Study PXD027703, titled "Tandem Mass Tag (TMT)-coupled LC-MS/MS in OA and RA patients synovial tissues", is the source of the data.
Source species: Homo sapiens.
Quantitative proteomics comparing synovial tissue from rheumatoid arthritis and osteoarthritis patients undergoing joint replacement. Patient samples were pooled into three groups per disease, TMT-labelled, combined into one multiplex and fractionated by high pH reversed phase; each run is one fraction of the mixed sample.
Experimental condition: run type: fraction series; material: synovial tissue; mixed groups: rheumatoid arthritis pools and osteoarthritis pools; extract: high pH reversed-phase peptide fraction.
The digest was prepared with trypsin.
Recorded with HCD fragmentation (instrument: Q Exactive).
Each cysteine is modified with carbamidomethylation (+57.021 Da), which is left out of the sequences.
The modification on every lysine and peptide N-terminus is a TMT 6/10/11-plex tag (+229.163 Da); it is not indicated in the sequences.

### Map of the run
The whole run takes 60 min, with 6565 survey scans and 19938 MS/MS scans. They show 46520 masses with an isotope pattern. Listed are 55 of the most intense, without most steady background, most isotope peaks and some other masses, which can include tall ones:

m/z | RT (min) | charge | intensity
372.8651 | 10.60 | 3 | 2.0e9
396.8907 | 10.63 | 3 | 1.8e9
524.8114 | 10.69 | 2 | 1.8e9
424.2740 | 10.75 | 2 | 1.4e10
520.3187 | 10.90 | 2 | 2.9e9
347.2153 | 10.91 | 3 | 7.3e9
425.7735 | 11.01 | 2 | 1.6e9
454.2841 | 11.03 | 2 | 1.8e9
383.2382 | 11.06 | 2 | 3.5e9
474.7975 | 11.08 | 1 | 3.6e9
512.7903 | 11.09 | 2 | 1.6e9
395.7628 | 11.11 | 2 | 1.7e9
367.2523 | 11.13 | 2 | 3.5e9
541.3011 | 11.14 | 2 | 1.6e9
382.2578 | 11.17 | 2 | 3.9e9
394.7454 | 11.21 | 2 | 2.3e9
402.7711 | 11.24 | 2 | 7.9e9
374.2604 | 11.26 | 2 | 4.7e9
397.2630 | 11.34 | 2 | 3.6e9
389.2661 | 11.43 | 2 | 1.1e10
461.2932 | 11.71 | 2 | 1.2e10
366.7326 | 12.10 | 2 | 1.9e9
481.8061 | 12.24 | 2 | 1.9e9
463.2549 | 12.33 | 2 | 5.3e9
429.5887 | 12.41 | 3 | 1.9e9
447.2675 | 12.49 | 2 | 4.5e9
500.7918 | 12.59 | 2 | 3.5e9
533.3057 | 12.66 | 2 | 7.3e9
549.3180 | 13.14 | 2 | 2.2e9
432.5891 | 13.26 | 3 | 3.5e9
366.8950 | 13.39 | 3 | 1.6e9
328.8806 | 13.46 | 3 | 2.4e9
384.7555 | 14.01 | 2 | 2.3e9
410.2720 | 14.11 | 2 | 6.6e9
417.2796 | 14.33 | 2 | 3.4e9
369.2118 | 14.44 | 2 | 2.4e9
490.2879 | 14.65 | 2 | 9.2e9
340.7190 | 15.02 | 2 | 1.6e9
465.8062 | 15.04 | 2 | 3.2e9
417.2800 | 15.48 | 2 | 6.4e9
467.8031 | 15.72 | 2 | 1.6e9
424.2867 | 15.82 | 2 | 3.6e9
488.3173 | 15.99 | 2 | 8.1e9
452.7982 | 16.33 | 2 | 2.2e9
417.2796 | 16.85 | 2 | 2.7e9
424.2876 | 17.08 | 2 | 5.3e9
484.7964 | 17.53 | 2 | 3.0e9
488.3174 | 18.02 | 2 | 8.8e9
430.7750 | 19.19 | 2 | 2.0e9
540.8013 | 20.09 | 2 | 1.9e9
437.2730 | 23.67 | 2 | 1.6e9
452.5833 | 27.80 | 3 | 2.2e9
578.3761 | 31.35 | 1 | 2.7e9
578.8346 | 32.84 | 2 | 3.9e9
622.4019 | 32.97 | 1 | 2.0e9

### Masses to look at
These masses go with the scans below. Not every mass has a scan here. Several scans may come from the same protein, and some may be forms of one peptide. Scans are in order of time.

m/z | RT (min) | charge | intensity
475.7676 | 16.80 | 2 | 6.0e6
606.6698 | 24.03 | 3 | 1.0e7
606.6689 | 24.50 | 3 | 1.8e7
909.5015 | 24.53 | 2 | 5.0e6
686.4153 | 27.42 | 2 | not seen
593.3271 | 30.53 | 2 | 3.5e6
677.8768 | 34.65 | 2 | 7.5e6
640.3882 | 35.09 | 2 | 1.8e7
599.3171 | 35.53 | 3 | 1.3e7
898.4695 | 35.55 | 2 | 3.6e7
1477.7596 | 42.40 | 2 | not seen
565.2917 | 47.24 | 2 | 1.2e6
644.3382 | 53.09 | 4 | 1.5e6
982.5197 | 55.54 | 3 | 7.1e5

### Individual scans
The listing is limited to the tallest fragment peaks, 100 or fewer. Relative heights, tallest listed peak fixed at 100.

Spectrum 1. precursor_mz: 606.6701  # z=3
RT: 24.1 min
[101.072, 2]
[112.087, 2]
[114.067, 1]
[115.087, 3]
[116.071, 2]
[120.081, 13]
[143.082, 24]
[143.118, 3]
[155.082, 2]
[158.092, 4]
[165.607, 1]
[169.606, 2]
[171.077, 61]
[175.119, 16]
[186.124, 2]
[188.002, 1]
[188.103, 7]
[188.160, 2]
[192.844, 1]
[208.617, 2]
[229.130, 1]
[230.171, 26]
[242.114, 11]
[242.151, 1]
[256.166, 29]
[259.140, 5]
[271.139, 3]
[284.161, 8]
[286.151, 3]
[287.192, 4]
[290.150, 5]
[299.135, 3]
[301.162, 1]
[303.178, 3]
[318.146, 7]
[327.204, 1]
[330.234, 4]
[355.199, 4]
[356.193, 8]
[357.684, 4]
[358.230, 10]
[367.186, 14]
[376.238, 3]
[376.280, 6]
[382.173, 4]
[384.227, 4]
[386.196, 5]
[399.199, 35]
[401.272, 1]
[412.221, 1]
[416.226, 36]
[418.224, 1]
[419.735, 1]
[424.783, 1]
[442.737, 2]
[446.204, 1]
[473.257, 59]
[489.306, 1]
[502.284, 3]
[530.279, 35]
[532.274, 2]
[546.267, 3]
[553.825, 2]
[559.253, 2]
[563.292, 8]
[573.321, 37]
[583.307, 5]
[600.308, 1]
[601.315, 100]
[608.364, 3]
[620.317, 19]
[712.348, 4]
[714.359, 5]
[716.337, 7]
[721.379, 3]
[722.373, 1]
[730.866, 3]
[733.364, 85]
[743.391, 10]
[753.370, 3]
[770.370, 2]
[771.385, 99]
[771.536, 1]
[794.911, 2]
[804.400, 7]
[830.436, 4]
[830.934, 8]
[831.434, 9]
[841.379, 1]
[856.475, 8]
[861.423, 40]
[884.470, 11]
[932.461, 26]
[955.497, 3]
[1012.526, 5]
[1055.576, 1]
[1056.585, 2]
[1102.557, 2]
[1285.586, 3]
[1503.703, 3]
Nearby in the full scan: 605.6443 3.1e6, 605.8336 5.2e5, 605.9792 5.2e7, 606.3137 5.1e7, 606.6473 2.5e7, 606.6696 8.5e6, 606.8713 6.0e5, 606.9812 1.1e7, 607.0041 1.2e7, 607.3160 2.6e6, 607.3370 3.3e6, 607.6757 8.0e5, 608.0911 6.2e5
Best candidate: FYGDEEKDK
Estimated probability: 0.90
Protein: Calreticulin (CALR, P27797)
Peak identities: imm(F) 120.081, whole tag 230.171, y1 376.280, y3++ 424.783, y4++ 489.306, y5++ 553.825, b4 712.348, y8++ 721.379, b5 841.379

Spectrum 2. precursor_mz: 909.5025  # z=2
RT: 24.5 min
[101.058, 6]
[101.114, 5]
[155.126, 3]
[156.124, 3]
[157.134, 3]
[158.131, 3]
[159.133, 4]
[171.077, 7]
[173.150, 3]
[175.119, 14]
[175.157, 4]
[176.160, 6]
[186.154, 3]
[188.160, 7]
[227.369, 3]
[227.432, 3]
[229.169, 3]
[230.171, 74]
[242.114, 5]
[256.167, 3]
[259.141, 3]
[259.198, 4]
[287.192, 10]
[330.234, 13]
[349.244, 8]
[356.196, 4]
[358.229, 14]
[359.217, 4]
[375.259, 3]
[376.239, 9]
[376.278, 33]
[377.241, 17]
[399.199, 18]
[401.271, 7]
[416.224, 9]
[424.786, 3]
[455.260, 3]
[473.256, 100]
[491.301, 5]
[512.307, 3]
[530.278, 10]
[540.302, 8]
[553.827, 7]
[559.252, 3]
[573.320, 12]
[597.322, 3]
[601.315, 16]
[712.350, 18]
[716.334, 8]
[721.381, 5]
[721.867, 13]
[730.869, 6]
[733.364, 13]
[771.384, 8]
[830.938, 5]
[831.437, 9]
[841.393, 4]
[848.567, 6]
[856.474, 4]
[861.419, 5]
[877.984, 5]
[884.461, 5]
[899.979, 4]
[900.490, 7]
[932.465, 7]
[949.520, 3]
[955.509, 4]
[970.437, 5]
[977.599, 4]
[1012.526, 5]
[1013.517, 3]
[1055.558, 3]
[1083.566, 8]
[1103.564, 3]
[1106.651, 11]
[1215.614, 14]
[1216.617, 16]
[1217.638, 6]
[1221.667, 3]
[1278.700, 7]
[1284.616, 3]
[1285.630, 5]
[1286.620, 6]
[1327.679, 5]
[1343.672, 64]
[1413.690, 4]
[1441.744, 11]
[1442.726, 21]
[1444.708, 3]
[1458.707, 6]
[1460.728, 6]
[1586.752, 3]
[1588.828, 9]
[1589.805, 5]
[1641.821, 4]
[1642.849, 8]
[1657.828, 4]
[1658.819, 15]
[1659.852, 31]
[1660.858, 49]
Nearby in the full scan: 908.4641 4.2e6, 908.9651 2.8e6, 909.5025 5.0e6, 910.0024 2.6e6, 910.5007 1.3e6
Same neutral mass as scan 1, in a different charge state and at about the same time. The peaks in common include that scan's b4, b5, y1, y5++ and y8++.
Best candidate: FYGDEEKDK
Estimated probability: 0.99
Protein: Calreticulin (CALR, P27797)
Peak identities: whole tag 230.171, a1 349.244, y1 376.278, b1 377.241, y2 491.301, a2 512.307, b2 540.302, y5++ 553.827, b3 597.322, b4 712.350, y8++ 721.381, b8++ 721.867, b5 841.393, y3 848.567, prec-H2O++ 900.490, b6 970.437, y4 977.599, y5 1106.651, y6 1221.667, y7 1278.700, b7 1327.679, y8 1441.744, b8 1442.726

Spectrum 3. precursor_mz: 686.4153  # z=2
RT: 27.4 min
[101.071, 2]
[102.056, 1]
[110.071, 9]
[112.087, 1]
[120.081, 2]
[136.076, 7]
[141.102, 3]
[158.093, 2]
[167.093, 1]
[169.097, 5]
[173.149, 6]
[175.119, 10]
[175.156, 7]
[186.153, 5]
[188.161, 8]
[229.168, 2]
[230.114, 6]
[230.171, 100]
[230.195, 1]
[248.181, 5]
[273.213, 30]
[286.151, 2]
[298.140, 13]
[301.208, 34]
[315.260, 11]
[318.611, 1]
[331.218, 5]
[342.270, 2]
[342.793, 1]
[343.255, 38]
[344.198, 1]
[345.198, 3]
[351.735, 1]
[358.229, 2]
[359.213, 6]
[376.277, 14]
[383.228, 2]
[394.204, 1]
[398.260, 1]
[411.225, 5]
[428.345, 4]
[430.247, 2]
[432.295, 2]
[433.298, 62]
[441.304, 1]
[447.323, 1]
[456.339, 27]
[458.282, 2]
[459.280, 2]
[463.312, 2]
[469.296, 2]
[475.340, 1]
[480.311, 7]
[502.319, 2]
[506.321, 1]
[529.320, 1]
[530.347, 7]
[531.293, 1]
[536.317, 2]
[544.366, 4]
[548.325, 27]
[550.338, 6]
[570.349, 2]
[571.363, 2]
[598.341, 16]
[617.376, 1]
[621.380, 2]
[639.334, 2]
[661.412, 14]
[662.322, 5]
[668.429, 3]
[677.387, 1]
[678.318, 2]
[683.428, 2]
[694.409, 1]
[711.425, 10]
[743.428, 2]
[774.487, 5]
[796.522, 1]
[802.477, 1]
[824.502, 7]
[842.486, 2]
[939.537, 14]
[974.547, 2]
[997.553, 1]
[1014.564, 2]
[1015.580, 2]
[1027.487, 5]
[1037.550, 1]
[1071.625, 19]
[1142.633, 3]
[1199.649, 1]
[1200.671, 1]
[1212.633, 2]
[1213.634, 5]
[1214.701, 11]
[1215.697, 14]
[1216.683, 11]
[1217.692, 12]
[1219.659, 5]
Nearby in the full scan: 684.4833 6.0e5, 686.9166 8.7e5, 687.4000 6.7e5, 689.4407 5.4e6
Best candidate: EVIDGVPGK
Estimated probability: 0.98
Protein: Myomesin-1 (MYOM1, P52179)
Peak identities: imm(E) 102.056, whole tag 230.171, a1 331.218, b1 359.213, y1 376.277, y2 433.298, b2 458.282, y3 530.347, b3 571.363, b6 842.486, b7 939.537

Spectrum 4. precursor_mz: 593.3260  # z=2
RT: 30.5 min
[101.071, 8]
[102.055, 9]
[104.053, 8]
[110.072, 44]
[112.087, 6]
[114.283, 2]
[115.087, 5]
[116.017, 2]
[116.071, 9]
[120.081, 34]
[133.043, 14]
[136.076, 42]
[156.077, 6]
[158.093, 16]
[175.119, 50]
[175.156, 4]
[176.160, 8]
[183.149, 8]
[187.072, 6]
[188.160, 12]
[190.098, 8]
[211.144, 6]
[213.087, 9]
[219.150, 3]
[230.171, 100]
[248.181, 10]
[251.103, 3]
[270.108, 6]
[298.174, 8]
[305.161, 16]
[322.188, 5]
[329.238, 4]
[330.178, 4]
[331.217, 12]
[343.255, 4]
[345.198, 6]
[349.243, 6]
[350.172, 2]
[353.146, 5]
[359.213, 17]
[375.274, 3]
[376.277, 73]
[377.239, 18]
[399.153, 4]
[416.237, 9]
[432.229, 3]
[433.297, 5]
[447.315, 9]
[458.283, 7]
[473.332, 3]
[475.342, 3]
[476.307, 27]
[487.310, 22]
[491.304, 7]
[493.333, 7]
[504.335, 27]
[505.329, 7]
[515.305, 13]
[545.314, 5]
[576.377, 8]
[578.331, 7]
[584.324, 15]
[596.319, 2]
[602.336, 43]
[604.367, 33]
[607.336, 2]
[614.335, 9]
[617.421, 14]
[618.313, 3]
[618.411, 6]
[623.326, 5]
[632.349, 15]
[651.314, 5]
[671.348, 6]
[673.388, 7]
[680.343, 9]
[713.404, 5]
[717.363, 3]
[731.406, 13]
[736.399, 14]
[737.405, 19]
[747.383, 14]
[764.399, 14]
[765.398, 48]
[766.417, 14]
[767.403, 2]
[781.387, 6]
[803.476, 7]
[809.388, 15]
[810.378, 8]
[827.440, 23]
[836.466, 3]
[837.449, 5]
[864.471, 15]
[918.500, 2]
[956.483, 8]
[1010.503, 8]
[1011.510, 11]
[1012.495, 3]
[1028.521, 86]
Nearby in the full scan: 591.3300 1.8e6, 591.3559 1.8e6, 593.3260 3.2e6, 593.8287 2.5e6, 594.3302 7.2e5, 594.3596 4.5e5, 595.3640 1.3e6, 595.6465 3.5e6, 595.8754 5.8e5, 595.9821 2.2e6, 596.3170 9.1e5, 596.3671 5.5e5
Best candidate: EGVSYVFR
Estimated probability: 0.99
Protein: Myomesin-1 (MYOM1, P52179)
Peak identities: imm(E) 102.055, imm(R-NH3) 112.087, imm(F) 120.081, imm(Y) 136.076, y1-NH3 158.093, y1 175.119, whole tag 230.171, y2-NH3 305.161, y2 322.188, a1 331.217, int VSY 350.172, b1 359.213, b2 416.237, a3 487.310, b3 515.305, y4 584.324, b4 602.336, y5 671.348, a5 737.405, b5-H2O 747.383, b5 765.398, y7 827.440, b6 864.471

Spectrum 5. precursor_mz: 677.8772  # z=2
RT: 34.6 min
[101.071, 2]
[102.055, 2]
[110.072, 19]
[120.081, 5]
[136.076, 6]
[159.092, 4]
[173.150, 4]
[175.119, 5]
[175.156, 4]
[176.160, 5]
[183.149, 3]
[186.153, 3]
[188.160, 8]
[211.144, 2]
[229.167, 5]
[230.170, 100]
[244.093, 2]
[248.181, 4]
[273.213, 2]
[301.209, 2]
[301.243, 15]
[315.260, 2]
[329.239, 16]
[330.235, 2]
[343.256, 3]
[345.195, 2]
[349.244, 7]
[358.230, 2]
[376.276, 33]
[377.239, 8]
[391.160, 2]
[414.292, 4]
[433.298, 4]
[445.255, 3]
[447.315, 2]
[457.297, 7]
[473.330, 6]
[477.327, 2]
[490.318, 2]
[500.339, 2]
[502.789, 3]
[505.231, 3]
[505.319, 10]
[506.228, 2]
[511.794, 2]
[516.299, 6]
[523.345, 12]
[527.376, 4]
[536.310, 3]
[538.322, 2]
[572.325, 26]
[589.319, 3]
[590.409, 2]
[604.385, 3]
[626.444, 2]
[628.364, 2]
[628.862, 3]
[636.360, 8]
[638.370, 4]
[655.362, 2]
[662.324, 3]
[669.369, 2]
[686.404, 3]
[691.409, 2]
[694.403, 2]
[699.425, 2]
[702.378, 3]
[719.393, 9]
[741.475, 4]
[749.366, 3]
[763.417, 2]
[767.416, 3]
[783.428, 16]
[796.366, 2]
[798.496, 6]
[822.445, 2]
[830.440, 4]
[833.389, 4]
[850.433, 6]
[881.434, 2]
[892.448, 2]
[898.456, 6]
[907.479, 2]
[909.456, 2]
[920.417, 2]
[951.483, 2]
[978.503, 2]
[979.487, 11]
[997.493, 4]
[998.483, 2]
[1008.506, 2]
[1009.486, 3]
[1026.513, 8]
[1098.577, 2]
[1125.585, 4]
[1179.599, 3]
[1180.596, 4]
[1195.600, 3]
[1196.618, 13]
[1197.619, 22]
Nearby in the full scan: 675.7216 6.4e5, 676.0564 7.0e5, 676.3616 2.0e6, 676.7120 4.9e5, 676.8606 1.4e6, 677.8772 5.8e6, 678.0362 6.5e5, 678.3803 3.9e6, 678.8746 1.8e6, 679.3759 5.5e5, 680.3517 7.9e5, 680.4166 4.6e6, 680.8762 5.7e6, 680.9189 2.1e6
Best candidate: VQDFMEK
Estimated probability: 0.99
Protein: Phospholipase B-like 1 (PLBD1, Q6P4A8)
Peak identities: imm(Q) 101.071, imm(E) 102.055, imm(F) 120.081, whole tag 230.170, a1 301.243, b1 329.239, y1 376.276, int QDF 391.160, b2 457.297, y2 505.319, b3 572.325, y3 636.360, prec-NH3++ 669.369, b4 719.393, y4 783.428, a5 822.445, b5 850.433, y5-NH3 881.434, y5 898.456, y6-H2O 1008.506, y6-NH3 1009.486, y6 1026.513

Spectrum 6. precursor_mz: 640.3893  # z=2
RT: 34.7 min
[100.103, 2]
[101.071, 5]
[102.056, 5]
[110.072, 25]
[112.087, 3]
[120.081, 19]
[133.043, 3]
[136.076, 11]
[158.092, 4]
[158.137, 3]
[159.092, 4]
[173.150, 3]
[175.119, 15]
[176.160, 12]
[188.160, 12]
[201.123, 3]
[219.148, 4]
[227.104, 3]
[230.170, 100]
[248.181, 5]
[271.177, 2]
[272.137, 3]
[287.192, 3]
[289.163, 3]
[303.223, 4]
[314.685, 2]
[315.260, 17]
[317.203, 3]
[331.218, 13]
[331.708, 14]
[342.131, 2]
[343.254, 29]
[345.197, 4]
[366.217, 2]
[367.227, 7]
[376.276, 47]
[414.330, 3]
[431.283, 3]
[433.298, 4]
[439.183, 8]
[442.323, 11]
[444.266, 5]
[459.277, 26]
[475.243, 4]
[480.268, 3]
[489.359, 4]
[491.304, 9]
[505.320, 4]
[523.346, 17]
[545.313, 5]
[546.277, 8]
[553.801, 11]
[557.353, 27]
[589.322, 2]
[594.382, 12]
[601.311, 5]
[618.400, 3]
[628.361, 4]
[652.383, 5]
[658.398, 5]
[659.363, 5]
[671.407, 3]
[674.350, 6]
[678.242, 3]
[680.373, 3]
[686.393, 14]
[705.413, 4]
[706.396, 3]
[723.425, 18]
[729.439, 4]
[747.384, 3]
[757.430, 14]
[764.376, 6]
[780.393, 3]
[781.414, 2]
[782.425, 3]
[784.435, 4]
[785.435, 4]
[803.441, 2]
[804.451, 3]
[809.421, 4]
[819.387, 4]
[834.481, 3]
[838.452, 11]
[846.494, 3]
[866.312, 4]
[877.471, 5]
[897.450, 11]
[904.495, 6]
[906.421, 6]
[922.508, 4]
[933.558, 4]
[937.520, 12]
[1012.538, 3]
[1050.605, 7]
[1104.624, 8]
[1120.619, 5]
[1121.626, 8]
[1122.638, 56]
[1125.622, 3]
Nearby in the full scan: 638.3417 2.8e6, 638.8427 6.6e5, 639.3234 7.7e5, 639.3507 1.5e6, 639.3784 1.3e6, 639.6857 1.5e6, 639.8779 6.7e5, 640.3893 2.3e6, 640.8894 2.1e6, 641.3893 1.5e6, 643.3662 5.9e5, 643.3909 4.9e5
Best candidate: LVDEAFK
Estimated probability: 0.99
Protein: Myomesin-1 (MYOM1, P52179)
Peak identities: imm(E) 102.056, imm(F) 120.081, whole tag 230.170, a1 315.260, b1 343.254, y1 376.276, a2 414.330, b2 442.323, y2 523.346, b3 557.353, y3 594.382, a4 658.398, b4 686.393, y4-H2O 705.413, y4-NH3 706.396, y4 723.425, a5 729.439, b5 757.430, y5 838.452, b6 904.495, y6 937.520

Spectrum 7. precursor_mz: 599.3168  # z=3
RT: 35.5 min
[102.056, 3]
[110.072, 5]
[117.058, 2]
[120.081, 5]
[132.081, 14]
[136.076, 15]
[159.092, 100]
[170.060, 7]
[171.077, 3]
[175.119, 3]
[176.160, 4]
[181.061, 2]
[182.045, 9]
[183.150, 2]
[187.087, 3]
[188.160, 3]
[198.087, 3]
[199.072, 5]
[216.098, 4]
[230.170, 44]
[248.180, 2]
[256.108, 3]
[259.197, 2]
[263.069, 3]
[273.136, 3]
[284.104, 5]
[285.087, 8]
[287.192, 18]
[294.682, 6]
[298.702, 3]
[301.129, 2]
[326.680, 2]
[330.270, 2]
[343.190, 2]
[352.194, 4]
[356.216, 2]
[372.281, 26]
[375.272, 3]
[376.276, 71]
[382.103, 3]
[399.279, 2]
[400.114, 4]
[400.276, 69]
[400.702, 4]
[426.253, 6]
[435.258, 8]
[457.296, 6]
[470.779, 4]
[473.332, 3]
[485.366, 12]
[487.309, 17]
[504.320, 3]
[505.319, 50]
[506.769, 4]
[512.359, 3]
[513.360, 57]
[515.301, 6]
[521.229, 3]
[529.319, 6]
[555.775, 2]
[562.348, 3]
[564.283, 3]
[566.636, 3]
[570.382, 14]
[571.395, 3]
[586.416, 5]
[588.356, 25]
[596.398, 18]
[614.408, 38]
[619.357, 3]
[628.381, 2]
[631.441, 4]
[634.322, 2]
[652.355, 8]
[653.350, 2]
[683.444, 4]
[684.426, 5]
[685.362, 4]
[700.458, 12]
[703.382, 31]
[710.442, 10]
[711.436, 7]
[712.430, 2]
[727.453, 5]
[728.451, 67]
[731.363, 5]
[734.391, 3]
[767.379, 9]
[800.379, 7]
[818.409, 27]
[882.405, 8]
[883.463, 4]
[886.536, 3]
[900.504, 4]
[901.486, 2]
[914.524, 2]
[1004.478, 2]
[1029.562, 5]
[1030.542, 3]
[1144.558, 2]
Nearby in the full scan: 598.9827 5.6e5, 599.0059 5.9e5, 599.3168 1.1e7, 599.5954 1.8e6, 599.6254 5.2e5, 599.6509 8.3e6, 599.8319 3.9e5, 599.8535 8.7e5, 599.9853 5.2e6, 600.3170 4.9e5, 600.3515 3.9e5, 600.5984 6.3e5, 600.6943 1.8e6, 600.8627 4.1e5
Best candidate: GIITNWDDM[Oxidation]EK
Estimated probability: 0.99
Protein: Actin, alpha skeletal muscle (ACTA1, P68133) (or a close relative)
Peak identities: imm(E) 102.056, imm(W) 159.092, int TN-H2O 198.087, int TN 216.098, whole tag 230.170, a1 259.197, int DM[Oxidation] 263.069, int NW-CO 273.136, b1 287.192, y3-CH4SO++ 294.682, int NW 301.129, y3++ 326.680, a2 372.281, y1 376.276, b2 400.276, a3 485.366, y2-H2O 487.309, y2 505.319, b3 513.360, a4 586.416, y3-CH4SO 588.356, b4-H2O 596.398, b4 614.408, y3 652.355, a5 700.458, y4-CH4SO 703.382, b5-H2O 710.442, b5 728.451, y4 767.379, y5-CH4SO 818.409, y5 882.405, a6 886.536, b6 914.524, b7 1029.562

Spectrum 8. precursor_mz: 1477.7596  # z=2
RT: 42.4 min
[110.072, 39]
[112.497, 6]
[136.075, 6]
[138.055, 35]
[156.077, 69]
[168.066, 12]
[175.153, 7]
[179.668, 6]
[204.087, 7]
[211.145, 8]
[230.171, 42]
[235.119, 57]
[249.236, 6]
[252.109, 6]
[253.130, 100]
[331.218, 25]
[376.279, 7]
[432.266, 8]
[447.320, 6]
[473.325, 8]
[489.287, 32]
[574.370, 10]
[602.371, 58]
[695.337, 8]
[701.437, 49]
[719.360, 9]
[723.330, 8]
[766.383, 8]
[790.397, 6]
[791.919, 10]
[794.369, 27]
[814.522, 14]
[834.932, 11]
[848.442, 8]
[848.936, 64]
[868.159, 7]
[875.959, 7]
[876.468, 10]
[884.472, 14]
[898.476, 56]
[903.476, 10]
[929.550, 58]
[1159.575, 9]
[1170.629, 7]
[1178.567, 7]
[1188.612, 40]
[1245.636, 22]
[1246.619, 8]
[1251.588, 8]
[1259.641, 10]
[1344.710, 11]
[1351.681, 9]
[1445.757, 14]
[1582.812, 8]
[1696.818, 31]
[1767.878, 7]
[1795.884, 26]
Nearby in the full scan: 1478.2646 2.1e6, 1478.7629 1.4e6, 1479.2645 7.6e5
Best candidate: TTGIVLDSGDGVTHNVPIYEGYALPH
Estimated probability: 0.99
Protein: Actin, alpha skeletal muscle (ACTA1, P68133) (or a close relative)
Peak identities: imm(H) 110.072, imm(Y) 136.075, y1 156.077, int PI 211.145, whole tag 230.171, y2-H2O 235.119, int HN 252.109, y2 253.130, b1 331.218, b2 432.266, b3 489.287, b4 602.371, b5 701.437, int PIYEGY 723.330, b14++ 791.919, b6 814.522, b15++ 848.936, b16++ 898.476, b7 929.550, y10 1159.575, b10-H2O 1170.629, b10 1188.612, b11 1245.636, b22++ 1259.641, b12 1344.710, b24++ 1351.681, b13 1445.757, b14 1582.812

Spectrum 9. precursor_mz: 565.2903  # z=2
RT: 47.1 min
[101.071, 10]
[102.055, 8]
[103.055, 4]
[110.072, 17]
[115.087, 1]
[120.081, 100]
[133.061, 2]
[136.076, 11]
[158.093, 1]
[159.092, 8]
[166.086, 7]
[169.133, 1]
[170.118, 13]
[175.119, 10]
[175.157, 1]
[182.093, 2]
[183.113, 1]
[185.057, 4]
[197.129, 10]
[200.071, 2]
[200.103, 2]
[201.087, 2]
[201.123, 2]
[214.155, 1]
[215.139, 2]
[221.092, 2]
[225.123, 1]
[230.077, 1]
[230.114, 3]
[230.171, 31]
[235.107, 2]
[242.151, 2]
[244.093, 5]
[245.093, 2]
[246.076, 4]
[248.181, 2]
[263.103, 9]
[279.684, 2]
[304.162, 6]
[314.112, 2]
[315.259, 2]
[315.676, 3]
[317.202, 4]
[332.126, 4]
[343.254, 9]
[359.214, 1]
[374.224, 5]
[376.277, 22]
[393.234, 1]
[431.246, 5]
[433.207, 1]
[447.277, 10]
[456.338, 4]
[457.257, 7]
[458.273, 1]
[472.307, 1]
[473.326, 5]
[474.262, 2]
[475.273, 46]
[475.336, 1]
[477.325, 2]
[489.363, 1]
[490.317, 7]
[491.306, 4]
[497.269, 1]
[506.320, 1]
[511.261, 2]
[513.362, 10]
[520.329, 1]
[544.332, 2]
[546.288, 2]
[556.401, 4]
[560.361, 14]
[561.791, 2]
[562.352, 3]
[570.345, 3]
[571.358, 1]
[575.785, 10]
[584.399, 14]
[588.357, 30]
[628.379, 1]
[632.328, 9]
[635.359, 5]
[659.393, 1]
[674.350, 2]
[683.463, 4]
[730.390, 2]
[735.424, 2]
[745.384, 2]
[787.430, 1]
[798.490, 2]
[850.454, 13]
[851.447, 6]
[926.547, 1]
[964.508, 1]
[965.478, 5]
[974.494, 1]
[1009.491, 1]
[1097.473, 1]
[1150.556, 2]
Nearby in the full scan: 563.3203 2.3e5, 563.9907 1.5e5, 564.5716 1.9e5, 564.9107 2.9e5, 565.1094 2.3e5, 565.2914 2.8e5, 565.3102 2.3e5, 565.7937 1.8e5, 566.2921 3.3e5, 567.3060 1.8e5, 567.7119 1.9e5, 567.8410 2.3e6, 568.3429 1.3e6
Best candidate: SGTIFDNF
Estimated probability: 0.99
Protein: Calreticulin (CALR, P27797) (or a close relative)
Peak identities: imm(F) 120.081, y1 166.086, whole tag 230.171, y2-NH3 263.103, b1 317.202, b2 374.224, a3 447.277, b3-H2O 457.257, b3 475.273, a4 560.361, b4-H2O 570.345, b4 588.357, b5 735.424, b6 850.454

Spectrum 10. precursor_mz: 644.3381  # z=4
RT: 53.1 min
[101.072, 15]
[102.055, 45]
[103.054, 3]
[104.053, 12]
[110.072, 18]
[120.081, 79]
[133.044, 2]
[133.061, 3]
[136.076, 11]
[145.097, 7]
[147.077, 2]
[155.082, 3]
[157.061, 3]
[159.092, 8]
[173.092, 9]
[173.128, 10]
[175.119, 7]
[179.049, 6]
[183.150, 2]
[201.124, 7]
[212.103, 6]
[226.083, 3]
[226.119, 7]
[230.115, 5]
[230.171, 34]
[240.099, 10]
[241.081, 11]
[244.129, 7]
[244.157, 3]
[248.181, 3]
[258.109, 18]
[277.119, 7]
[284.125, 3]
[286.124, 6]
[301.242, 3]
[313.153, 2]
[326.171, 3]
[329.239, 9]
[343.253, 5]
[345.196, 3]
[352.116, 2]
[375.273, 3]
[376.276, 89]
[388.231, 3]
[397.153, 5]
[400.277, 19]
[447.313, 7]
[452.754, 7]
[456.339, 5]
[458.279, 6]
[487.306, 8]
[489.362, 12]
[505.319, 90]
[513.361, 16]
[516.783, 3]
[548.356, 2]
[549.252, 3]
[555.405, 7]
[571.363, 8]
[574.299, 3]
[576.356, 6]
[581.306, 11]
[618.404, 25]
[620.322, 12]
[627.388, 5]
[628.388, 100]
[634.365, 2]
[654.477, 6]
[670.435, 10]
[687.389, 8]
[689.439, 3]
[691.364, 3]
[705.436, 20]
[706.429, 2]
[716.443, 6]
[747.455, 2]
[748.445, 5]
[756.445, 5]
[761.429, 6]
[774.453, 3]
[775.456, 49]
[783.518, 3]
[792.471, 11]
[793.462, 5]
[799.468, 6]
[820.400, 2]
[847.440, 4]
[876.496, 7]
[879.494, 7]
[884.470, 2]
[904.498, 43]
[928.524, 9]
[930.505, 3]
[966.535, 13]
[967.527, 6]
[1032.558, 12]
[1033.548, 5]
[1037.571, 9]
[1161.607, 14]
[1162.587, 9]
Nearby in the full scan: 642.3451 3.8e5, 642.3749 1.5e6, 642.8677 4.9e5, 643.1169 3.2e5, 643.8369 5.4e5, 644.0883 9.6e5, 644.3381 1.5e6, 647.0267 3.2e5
Best candidate: VALDFENEM[Oxidation]ATAASSSSLEK
Estimated probability: 0.90
Protein: Actin, alpha skeletal muscle (ACTA1, P68133) (or a close relative)
Peak identities: imm(E) 102.055, imm(M) 104.053, imm(F) 120.081, int AT-CO 145.097, int AT-H2O 155.082, int AT 173.092, int SL-CO 173.128, int SL 201.124, int AAS-H2O 212.103, int ATA-H2O 226.119, int AAS 230.115, whole tag 230.171, int ATA 244.129, y2-H2O++ 244.157, int FE 277.119, a1 301.242, b1 329.239, y1 376.276, b2 400.277, y2-H2O 487.306, y2 505.319, b3 513.361, y3 618.404, b4 628.388, y4 705.436, y5-H2O 774.453, b5 775.456, y5 792.471, y6 879.494, b6 904.498, y7 966.535, y8 1037.571

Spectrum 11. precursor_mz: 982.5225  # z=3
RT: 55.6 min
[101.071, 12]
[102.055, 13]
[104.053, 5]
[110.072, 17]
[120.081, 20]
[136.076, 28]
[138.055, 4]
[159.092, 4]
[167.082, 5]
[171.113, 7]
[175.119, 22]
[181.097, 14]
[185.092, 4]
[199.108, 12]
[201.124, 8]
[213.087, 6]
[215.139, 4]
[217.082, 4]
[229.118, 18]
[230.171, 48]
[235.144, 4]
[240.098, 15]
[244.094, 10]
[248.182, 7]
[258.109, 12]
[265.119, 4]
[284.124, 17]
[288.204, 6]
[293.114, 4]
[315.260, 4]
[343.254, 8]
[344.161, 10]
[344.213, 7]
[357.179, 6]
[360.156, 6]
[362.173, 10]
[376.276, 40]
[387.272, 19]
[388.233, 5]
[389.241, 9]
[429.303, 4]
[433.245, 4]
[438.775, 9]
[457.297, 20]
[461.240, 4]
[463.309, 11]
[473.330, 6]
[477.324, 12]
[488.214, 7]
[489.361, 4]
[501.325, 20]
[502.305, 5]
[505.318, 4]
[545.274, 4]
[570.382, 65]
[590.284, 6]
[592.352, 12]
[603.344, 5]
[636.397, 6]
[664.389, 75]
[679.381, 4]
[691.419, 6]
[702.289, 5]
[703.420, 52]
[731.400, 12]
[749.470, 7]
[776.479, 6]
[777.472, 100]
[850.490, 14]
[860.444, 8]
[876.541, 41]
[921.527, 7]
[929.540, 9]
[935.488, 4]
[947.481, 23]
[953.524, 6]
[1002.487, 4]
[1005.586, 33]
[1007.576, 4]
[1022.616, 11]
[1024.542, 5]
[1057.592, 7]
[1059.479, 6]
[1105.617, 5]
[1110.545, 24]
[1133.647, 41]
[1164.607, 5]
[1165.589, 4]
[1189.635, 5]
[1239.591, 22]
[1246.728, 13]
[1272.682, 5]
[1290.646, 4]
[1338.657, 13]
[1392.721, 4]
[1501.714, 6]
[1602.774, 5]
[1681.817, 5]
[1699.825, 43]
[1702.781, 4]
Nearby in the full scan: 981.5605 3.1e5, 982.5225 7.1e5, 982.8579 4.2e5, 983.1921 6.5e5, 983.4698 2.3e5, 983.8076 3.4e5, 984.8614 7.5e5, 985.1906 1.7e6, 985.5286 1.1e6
Best candidate: GTLYIVEQIPTYVEYSEQTDVLR
Estimated probability: 0.99
Protein: Phospholipase B-like 1 (PLBD1, Q6P4A8)
Peak identities: imm(Q) 101.071, imm(E) 102.055, imm(Y) 136.076, int PT-CO 171.113, y1 175.119, int PT-H2O 181.097, int PT 199.108, int VE-CO 201.124, int TL 215.139, int SE 217.082, int VE 229.118, whole tag 230.171, int EQ-H2O 240.098, int EQ 258.109, int TY 265.119, y2 288.204, int EY 293.114, int PTY-H2O 344.161, int VEQ 357.179, int PTY 362.173, y3 387.272, int PTYV 461.240, a3 473.330, b3 501.325, y4 502.305, int PTYVE 590.284, y5 603.344, a4 636.397, b4 664.389, y6 731.400, b5 777.472, y7 860.444, b6 876.541, y8 947.481, b7 1005.586, y9 1110.545, b8 1133.647, y10 1239.591, b9 1246.728, y11 1338.657, y12 1501.714, y13 1602.774, y14-H2O 1681.817, y14 1699.825

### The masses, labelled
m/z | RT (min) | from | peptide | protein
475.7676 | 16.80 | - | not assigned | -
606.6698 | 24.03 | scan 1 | FYGDEEKDK | CALR
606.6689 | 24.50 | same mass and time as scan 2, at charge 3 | FYGDEEKDK | CALR
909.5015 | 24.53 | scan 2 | FYGDEEKDK | CALR
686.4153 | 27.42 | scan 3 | EVIDGVPGK | MYOM1
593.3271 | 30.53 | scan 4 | EGVSYVFR | MYOM1
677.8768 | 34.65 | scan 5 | VQDFMEK | PLBD1
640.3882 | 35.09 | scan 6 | LVDEAFK | MYOM1
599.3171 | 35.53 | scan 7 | GIITNWDDM[Oxidation]EK | ACTA1 (or a close relative)
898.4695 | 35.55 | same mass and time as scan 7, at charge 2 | GIITNWDDM[Oxidation]EK | ACTA1 (or a close relative)
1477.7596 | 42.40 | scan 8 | TTGIVLDSGDGVTHNVPIYEGYALPH | ACTA1 (or a close relative)
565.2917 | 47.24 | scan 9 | SGTIFDNF | CALR (or a close relative)
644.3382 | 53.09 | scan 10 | VALDFENEM[Oxidation]ATAASSSSLEK | ACTA1 (or a close relative)
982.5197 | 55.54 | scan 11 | GTLYIVEQIPTYVEYSEQTDVLR | PLBD1

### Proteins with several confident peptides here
- Scans 1, 2 and 9: 2 peptides of Calreticulin (CALR, P27797). These scans cover residues 56-64 and 323-330 of its 417 residues. 1 of the peptides could also come from a close relative.
- Scans 3, 4 and 6: 3 peptides of Myomesin-1 (MYOM1, P52179). These scans cover residues 974-982, 1107-1114 and 1443-1449 of its 1685 residues.
- Scans 5 and 11: 2 peptides of Phospholipase B-like 1 (PLBD1, Q6P4A8). These scans cover residues 135-141 and 372-394 of its 553 residues.
- Scans 7, 8 and 10: 3 peptides of Actin, alpha skeletal muscle (ACTA1, P68133). These scans cover residues 76-86, 150-175 and 221-240 of its 377 residues. Each could also come from a close relative.